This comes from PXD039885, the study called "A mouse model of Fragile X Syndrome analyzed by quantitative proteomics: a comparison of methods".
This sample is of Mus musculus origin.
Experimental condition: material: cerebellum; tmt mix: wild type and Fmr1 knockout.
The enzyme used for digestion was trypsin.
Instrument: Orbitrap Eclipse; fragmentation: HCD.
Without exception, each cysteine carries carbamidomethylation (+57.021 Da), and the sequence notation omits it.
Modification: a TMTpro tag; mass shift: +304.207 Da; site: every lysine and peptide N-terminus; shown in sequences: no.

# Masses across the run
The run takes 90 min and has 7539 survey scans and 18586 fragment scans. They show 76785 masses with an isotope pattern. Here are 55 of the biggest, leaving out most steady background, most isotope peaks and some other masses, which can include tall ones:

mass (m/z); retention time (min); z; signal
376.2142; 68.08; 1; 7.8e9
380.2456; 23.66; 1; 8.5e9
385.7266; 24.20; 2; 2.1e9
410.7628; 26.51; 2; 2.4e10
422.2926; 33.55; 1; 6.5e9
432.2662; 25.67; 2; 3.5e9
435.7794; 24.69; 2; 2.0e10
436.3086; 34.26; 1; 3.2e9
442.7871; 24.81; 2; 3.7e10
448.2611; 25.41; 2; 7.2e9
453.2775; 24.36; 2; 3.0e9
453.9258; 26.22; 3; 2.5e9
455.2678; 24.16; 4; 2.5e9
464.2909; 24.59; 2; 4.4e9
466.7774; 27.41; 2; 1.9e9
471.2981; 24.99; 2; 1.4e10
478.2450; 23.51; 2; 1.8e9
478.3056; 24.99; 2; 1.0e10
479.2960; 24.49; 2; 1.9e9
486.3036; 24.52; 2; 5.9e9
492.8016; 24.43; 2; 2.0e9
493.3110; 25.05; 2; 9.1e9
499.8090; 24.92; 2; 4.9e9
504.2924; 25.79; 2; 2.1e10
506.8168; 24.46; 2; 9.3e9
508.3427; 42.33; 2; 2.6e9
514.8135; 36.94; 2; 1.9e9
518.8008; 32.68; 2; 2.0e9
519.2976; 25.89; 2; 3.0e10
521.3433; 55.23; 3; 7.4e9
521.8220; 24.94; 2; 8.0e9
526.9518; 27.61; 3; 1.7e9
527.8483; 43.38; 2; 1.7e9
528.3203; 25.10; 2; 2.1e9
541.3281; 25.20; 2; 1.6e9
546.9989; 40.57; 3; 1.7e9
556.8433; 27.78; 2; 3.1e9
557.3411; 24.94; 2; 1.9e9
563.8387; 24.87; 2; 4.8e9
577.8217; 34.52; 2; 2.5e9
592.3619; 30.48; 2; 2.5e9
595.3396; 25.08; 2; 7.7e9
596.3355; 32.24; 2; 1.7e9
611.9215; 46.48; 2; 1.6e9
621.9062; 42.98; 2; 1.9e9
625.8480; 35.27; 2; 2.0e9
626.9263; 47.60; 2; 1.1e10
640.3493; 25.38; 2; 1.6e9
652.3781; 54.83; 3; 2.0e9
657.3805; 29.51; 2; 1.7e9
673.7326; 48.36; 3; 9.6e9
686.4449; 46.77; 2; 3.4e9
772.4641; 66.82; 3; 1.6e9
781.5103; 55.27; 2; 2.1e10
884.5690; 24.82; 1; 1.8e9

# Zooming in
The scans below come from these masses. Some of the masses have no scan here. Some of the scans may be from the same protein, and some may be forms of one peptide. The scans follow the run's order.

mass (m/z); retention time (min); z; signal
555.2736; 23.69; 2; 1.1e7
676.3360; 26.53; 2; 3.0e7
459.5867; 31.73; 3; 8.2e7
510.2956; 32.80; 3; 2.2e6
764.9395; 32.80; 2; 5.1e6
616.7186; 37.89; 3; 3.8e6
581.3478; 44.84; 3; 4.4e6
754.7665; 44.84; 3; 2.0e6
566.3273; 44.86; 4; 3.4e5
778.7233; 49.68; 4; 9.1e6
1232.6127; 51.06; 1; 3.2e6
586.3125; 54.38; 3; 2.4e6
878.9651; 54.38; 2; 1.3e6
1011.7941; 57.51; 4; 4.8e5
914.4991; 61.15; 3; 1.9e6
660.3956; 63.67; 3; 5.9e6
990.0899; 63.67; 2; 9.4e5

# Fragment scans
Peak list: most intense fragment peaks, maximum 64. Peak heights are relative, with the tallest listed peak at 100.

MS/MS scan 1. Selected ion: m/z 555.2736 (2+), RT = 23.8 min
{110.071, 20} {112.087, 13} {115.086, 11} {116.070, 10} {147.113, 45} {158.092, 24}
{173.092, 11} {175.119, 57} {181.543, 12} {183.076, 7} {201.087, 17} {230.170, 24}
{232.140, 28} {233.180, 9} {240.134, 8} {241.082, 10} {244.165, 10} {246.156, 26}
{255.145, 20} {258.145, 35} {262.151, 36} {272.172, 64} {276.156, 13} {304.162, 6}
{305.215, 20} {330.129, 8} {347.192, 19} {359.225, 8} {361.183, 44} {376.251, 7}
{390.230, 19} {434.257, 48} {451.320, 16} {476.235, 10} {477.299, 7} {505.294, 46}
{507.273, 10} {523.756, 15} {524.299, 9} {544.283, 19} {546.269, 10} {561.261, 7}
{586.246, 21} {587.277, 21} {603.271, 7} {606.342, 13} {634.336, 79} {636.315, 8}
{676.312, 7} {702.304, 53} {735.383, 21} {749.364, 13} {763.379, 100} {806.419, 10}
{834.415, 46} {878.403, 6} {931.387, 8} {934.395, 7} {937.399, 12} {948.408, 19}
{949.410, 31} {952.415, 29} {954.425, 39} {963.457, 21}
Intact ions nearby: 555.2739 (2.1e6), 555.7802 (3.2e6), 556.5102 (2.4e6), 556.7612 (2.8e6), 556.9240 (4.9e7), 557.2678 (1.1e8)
Fragment assignments: R-NH3 immonium at 112.087, y1-NH3 at 158.092, y1 at 175.119, y2 at 232.140, tag ion at 305.215, y3 at 361.183, b1 at 376.251, a2 at 477.299, b2 at 505.294, precursor-H2O²⁺ at 546.269, a3 at 606.342, b3 at 634.336, b4 at 749.364, b5 at 878.403
Potential peptides:
- AEEDEGR | 99%

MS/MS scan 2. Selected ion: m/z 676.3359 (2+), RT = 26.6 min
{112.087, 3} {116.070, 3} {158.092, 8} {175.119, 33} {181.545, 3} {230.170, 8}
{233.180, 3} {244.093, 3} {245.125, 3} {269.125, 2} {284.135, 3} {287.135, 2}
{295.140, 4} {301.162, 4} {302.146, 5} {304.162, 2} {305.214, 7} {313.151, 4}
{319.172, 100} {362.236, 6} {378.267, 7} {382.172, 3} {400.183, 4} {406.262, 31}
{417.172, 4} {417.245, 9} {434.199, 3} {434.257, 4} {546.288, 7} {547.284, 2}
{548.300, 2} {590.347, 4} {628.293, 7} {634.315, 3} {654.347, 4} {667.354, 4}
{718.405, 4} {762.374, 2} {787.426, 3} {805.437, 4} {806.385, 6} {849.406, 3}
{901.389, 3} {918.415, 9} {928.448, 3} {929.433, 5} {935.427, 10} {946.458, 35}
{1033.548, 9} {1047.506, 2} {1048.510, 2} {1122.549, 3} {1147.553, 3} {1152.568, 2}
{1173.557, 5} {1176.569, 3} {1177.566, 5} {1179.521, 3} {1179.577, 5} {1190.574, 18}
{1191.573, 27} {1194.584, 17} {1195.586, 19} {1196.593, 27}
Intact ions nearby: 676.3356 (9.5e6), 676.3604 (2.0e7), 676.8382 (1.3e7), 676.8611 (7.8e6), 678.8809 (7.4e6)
Fragment assignments: R-NH3 immonium at 112.087, y1-NH3 at 158.092, y1 at 175.119, y2-NH3 at 287.135, y2 at 304.162, tag ion at 305.214, a1 at 406.262, y3 at 417.245, b1 at 434.257, y4 at 546.288, b2 at 548.300, b4 at 806.385, y7-NH3 at 901.389, y7 at 918.415, b5 at 935.427, b6 at 1048.510
Potential peptides:
- ENEEELER | 99%

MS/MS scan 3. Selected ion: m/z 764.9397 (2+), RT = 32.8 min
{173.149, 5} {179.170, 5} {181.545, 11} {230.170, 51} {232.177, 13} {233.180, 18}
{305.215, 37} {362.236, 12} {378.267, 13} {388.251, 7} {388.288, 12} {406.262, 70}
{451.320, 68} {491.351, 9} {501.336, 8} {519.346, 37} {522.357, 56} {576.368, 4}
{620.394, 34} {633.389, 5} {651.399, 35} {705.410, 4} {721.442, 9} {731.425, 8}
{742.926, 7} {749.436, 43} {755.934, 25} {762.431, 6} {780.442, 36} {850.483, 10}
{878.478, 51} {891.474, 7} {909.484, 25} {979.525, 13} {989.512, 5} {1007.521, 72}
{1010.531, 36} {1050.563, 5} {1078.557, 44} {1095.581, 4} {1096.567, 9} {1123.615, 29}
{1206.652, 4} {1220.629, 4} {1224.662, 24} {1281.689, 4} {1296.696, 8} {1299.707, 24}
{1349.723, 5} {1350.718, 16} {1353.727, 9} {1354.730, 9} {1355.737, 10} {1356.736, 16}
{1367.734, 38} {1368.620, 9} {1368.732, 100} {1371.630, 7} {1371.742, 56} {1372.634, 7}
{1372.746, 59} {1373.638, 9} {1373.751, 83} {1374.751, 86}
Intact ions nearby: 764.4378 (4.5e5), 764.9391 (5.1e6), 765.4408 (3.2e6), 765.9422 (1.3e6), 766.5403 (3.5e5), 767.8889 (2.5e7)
Fragment assignments: tag ion at 305.215, a1 at 378.267, b1 at 406.262, y1 at 451.320, a2 at 491.351, b2-H2O at 501.336, b2 at 519.346, y2 at 522.357, b3 at 620.394, y3-H2O at 633.389, y3 at 651.399, a4 at 721.442, b4-H2O at 731.425, b4 at 749.436, precursor-H2O²⁺ at 755.934, y4-H2O at 762.431, y4 at 780.442, a5 at 850.483, b5 at 878.478, y5-H2O at 891.474, y5 at 909.484, a6 at 979.525, b6-H2O at 989.512, b6 at 1007.521, y6 at 1010.531, a7 at 1050.563, b7 at 1078.557, y7 at 1123.615
Potential peptides:
- TLTEEEAK | 99%

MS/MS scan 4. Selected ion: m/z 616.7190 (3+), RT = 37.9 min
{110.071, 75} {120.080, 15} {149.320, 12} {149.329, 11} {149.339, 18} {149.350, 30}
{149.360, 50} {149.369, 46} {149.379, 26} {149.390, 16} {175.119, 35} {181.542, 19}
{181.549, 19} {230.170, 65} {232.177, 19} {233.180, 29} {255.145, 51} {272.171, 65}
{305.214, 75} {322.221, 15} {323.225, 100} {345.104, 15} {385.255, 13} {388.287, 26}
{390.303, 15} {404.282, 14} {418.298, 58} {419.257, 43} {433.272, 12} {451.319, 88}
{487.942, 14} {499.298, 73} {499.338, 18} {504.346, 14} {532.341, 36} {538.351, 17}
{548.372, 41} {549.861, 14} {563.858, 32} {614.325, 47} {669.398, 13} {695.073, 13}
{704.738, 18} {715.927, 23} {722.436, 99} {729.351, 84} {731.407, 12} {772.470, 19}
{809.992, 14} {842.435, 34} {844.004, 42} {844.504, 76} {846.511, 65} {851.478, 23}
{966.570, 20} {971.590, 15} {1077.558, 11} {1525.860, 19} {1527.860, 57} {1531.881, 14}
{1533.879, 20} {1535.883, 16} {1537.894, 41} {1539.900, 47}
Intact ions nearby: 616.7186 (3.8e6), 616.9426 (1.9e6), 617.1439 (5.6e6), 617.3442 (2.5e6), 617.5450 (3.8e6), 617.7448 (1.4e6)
Fragment assignments: F immonium at 120.080, tag ion at 305.214, a1 at 390.303, b1 at 418.298, y1 at 451.319, b3²⁺ at 499.338, y2 at 538.351, b4²⁺ at 563.858, y7²⁺ at 715.927, y4 at 722.436, y5 at 851.478
Potential peptides:
- LFKEPSSK | 98%

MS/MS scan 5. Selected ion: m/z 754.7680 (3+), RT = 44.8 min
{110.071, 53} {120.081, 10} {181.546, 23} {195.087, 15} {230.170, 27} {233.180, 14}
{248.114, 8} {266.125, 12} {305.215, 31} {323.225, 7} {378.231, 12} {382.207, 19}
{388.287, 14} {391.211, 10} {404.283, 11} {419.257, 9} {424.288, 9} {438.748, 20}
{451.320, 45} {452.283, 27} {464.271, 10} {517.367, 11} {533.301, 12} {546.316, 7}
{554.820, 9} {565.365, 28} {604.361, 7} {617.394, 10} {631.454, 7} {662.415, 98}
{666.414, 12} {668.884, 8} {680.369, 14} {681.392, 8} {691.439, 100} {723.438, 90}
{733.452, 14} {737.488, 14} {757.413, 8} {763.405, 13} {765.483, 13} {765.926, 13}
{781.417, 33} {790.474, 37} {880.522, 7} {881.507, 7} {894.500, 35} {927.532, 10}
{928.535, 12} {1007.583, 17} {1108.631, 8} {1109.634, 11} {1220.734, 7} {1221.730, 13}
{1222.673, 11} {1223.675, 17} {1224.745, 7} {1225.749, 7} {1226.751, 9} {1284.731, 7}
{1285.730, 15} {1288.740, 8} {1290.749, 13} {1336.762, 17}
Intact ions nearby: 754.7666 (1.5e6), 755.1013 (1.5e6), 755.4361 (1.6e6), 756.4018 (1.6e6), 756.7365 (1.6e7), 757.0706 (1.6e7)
Fragment assignments: H immonium at 110.071, F immonium at 120.081, internal-HGA at 266.125, tag ion at 305.215, b1 at 419.257, y1 at 451.320, y6²⁺ at 464.271, b2 at 533.301, y2 at 565.365, y3 at 662.415, b3 at 680.369, y4 at 733.452, b4-H2O at 763.405, b4 at 781.417, y5 at 790.474, b5 at 894.500, y6 at 927.532, b6 at 1007.583, b7 at 1108.631, b7 iso1 at 1109.634, b8 at 1222.673
Potential peptides:
- NNFTLLTNLHGAPNK | 99%

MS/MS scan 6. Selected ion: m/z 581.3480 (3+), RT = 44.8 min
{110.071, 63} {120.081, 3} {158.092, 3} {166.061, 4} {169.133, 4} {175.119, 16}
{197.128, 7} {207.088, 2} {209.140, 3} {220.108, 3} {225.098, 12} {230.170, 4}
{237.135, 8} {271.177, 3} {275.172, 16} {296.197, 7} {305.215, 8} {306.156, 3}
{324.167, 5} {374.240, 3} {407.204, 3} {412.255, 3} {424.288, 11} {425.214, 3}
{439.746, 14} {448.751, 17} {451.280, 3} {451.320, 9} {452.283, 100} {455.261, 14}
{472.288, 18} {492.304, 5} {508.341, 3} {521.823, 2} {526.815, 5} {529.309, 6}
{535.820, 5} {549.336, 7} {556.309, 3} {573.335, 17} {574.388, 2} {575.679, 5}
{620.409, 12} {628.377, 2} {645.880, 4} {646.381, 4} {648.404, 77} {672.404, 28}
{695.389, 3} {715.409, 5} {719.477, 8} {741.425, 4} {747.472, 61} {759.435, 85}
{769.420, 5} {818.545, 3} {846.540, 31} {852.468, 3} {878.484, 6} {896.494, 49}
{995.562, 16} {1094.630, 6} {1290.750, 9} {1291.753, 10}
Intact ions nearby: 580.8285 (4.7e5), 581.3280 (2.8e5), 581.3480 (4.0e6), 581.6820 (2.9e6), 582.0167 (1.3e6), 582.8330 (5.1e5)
Fragment assignments: H immonium at 110.071, F immonium at 120.081, y1-NH3 at 158.092, internal-PV-CO at 169.133, y1 at 175.119, internal-PV at 197.128, internal-HS-H2O at 207.088, internal-VH-CO at 209.140, internal-HS at 225.098, internal-VH at 237.135, y2-NH3 at 271.177, internal-PVV at 296.197, tag ion at 305.215, internal-VHS-H2O at 306.156, internal-VHS at 324.167, a1 at 424.288, internal-HSVT at 425.214, y8-H2O²⁺ at 439.746, y8²⁺ at 448.751, b1 at 452.283, y4-NH3 at 455.261, y4 at 472.288, b6²⁺ at 492.304, b7-H2O²⁺ at 526.815, b7²⁺ at 535.820, b2 at 549.336, y5-NH3 at 556.309, y5 at 573.335, a3 at 620.409, y12²⁺ at 645.880, y12²⁺ iso1 at 646.381, b3 at 648.404, y6 at 672.404, a4 at 719.477, y7-H2O at 741.425, b4 at 747.472, y7 at 759.435, a5 at 818.545, b5 at 846.540, y8-H2O at 878.484, y8 at 896.494, y9 at 995.562, y10 at 1094.630, y12 at 1290.750, y12 iso1 at 1291.753
Potential peptides:
- FPVVVHSVTPSLR | 99%

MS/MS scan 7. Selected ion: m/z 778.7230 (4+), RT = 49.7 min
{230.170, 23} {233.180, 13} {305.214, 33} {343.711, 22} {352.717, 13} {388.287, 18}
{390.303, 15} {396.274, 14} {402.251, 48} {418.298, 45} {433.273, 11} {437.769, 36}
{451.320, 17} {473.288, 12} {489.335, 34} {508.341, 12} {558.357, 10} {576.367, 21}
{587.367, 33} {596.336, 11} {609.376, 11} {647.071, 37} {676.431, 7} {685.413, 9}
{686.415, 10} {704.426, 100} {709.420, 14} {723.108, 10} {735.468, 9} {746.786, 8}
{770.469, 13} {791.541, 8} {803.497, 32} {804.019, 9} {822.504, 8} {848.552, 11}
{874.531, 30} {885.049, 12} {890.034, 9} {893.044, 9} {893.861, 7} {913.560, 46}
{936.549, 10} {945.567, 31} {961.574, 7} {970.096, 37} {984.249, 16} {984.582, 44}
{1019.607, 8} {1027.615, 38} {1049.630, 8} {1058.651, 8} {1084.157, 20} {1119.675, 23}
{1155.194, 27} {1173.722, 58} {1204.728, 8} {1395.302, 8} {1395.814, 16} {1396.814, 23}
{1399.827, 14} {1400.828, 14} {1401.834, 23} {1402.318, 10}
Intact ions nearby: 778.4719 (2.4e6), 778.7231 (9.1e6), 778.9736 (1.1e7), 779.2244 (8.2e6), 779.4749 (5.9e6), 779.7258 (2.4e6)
Fragment assignments: tag ion at 305.214, a1 at 390.303, y4²⁺ at 396.274, b1 at 418.298, y1 at 451.320, b2 at 489.335, b3-H2O at 558.357, b3 at 576.367, y8²⁺ at 587.367, y11³⁺ at 609.376, y12³⁺ at 647.071, a4 at 676.431, y13³⁺ at 685.413, b4-H2O at 686.415, b4 at 704.426, y14³⁺ at 723.108, y15³⁺ at 746.786, y16³⁺ at 770.469, y4 at 791.541, b5 at 803.497, b6 at 874.531, y10²⁺ at 885.049, y11²⁺ at 913.560, b7 at 945.567, b13-NH3²⁺ at 961.574, y13²⁺ at 1027.615, b8 at 1058.651, y14²⁺ at 1084.157, y15²⁺ at 1119.675, y16²⁺ at 1155.194, y8 at 1173.722, y17²⁺ at 1204.728
Potential peptides:
- IASQVAALDLGYKPGVEAIRK | 99%

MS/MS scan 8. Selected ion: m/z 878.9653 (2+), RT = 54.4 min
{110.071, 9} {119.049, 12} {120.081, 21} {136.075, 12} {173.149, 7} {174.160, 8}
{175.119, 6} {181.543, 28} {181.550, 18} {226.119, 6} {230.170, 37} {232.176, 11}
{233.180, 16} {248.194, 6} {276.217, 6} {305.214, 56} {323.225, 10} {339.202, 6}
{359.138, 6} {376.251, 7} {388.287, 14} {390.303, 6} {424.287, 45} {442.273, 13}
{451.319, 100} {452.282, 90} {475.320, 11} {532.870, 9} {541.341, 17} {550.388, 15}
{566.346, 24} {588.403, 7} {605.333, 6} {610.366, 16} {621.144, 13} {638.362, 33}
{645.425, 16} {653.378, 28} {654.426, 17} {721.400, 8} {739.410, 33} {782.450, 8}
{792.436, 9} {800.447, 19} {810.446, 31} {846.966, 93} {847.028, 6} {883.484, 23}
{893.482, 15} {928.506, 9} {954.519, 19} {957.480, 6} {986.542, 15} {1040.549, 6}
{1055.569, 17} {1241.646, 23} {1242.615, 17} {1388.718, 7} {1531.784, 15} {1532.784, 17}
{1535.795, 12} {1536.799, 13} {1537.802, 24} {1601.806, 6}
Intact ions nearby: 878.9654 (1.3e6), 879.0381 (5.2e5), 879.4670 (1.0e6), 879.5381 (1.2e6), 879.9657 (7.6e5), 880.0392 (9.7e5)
Fragment assignments: F immonium at 120.081, tag ion at 305.214, a1 at 424.287, y1 at 451.319, b1 at 452.282, y2 at 566.346, a2 at 610.366, b2 at 638.362, y3 at 653.378, b3-H2O at 721.400, b3 at 739.410, a4 at 782.450, b4-H2O at 792.436, y4 at 800.447, b4 at 810.446, precursor-CH4SO²⁺ at 846.966, y5-CH4SO at 883.484, b5-CH4SO at 893.482, y6-CH4SO at 954.519, b5 at 957.480, b6-CH4SO at 1040.549, y7-CH4SO at 1055.569, y8-CH4SO at 1241.646, b8-CH4SO at 1242.615
Potential peptides:
- FWTAM(ox)FSDK | 99%

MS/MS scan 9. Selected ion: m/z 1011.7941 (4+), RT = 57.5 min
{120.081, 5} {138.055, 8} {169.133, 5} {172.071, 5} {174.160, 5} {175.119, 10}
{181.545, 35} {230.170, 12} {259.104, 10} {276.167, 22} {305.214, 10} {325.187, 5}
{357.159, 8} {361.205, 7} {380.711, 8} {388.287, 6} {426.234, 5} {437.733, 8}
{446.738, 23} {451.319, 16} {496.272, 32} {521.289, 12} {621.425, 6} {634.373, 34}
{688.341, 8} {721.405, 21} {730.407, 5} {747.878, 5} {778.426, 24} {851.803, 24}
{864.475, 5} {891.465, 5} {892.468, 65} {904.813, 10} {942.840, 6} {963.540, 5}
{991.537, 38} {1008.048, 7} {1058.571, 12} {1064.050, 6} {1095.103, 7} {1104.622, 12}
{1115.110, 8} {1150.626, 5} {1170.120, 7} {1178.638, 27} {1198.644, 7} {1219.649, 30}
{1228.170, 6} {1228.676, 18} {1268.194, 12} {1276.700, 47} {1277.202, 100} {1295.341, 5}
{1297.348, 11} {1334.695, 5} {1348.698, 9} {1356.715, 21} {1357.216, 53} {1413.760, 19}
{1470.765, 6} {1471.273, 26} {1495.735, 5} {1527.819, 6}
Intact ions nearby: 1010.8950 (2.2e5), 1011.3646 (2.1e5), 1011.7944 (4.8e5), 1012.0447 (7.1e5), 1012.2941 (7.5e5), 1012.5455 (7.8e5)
Fragment assignments: F immonium at 120.081, internal-GN at 172.071, y1 at 175.119, internal-SGN at 259.104, y2 at 276.167, tag ion at 305.214, internal-PVGA at 325.187, internal-CPV at 357.159, b2 at 521.289, b3 at 634.373, y5 at 688.341, b4 at 721.405, y12²⁺ at 747.878, b5 at 778.426, a6 at 864.475, b6 at 892.468, y21³⁺ at 904.813, a7 at 963.540, b7 at 991.537, b8 at 1104.622, y18-NH3²⁺ at 1170.120, y18²⁺ at 1178.638, b9 at 1219.649, y19²⁺ at 1228.170, y20-NH3²⁺ at 1268.194, y20²⁺ at 1276.700, y20²⁺ iso1 at 1277.202, y21²⁺ at 1356.715, y21²⁺ iso1 at 1357.216, y23²⁺ at 1470.765
Potential peptides:
- SELSGNVIDICPVGALTSKPYAFTARPWETR | 99%

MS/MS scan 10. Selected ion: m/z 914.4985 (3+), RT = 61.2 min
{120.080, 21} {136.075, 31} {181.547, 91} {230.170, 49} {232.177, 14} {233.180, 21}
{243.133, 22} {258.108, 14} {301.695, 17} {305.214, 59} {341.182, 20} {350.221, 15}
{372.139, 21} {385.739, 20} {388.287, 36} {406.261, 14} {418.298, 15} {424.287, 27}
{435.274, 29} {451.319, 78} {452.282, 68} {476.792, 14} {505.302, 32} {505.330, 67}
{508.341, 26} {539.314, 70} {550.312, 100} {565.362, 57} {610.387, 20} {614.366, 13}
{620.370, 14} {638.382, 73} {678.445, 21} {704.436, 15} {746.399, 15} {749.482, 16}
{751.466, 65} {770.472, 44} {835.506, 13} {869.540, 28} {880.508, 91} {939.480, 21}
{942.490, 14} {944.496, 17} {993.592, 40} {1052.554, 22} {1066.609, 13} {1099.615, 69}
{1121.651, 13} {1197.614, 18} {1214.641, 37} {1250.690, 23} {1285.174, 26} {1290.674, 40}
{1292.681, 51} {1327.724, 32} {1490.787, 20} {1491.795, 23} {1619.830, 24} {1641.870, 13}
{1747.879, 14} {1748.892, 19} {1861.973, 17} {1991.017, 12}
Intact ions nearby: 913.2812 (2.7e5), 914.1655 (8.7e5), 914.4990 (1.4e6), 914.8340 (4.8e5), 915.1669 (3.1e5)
Fragment assignments: F immonium at 120.080, Y immonium at 136.075, internal-LE at 243.133, internal-QE at 258.108, tag ion at 305.214, a1 at 424.287, y1 at 451.319, b1 at 452.282, b2 at 539.314, y6²⁺ at 550.312, a3 at 610.387, b3-H2O at 620.370, b3 at 638.382, y3-NH3 at 704.436, b4 at 751.466, y4 at 835.506, b5 at 880.508, b6 at 993.592, y6 at 1099.615, b7 at 1121.651, y7-NH3 at 1197.614, y7 at 1214.641, b8 at 1250.690, y8 at 1327.724, y9 at 1490.787, y9 iso1 at 1491.795, y10 at 1619.830, b11 at 1641.870, y11 at 1747.879, y11 iso1 at 1748.892
Potential peptides:
- FSVLELQEYLDTYNNRK with an M+1 precursor | 98%

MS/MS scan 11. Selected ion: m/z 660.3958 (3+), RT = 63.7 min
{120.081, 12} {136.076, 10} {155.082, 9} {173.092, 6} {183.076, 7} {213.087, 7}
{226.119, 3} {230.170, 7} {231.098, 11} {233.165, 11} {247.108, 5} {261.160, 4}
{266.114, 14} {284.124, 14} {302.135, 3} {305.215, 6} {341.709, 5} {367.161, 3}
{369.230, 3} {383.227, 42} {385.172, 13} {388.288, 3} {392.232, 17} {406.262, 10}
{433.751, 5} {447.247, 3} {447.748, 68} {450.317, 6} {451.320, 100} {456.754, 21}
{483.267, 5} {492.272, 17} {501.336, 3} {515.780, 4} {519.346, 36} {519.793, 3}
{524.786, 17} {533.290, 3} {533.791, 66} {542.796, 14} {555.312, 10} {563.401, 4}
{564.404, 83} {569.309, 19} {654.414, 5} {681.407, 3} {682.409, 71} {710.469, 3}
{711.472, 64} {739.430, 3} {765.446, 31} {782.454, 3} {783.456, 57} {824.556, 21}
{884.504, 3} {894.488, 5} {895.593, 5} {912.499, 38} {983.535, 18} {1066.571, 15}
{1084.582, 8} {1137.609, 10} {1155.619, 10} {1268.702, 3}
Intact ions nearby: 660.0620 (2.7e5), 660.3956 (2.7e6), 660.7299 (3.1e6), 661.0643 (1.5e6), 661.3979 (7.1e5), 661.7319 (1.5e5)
Fragment assignments: F immonium at 120.081, Y immonium at 136.076, internal-AT-H2O at 155.082, internal-AT at 173.092, internal-TE-H2O at 213.087, internal-TE at 231.098, internal-LF-CO at 233.165, internal-LF at 261.160, internal-TEA-H2O at 284.124, internal-TEA at 302.135, tag ion at 305.215, b1 at 406.262, y1 at 451.320, b2-H2O at 501.336, b2 at 519.346, y2 at 564.404, a3 at 654.414, b3 at 682.409, y3 at 711.472, b4-H2O at 765.446, b4 at 783.456, y4 at 824.556, a5 at 884.504, b5-H2O at 894.488, y5 at 895.593, b5 at 912.499, b6 at 983.535, b7-H2O at 1066.571, b7 at 1084.582, b8-H2O at 1137.609, b8 at 1155.619, b9 at 1268.702
Potential peptides:
- TLYTEATALFIK | 99%

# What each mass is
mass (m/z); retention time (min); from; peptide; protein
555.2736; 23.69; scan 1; AEEDEGR; Camsap1
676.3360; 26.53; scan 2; ENEEELER; Pi4ka
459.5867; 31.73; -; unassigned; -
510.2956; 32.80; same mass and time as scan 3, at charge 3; TLTEEEAK; Fry
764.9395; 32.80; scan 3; TLTEEEAK; Fry
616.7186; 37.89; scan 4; LFKEPSSK; Camsap1
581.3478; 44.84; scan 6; FPVVVHSVTPSLR; Pi4ka
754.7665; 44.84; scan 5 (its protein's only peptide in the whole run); NNFTLLTNLHGAPNK; Pde4b (rests on one peptide)
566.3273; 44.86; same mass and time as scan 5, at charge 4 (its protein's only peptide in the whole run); NNFTLLTNLHGAPNK; Pde4b (rests on one peptide)
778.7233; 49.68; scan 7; IASQVAALDLGYKPGVEAIRK; Ndufs1
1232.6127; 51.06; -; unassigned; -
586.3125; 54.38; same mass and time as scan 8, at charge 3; FWTAM(ox)FSDK; Pi4ka
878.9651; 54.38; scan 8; FWTAM(ox)FSDK; Pi4ka
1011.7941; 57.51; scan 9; SELSGNVIDICPVGALTSKPYAFTARPWETR; Ndufs1
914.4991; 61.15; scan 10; FSVLELQEYLDTYNNRK with an M+1 precursor; Fry
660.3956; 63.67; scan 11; TLYTEATALFIK; Them4
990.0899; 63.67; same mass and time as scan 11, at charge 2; TLYTEATALFIK; Them4

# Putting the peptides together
- Scans 1 and 4: 2 peptides of Calmodulin-regulated spectrin-associated protein 1 (Camsap1, A2AHC3). These scans cover residues 705-711 and 1446-1453 of its 1581 residues.
- Scans 2, 6 and 8: 3 peptides of Phosphatidylinositol 4-kinase alpha (Pi4ka, E9Q3L2). These scans cover residues 499-511, 962-969 and 1413-1421 of its 2105 residues.
- Scans 3 and 10: 2 peptides of Protein furry homolog (Fry, E9Q8I9). These scans cover residues 541-548 and 2781-2797 of its 3020 residues.
- Scans 7 and 9: 2 peptides of NADH-ubiquinone oxidoreductase 75 kDa subunit, mitochondrial (Ndufs1, Q91VD9). These scans cover residues 216-246 and 519-539 of its 727 residues.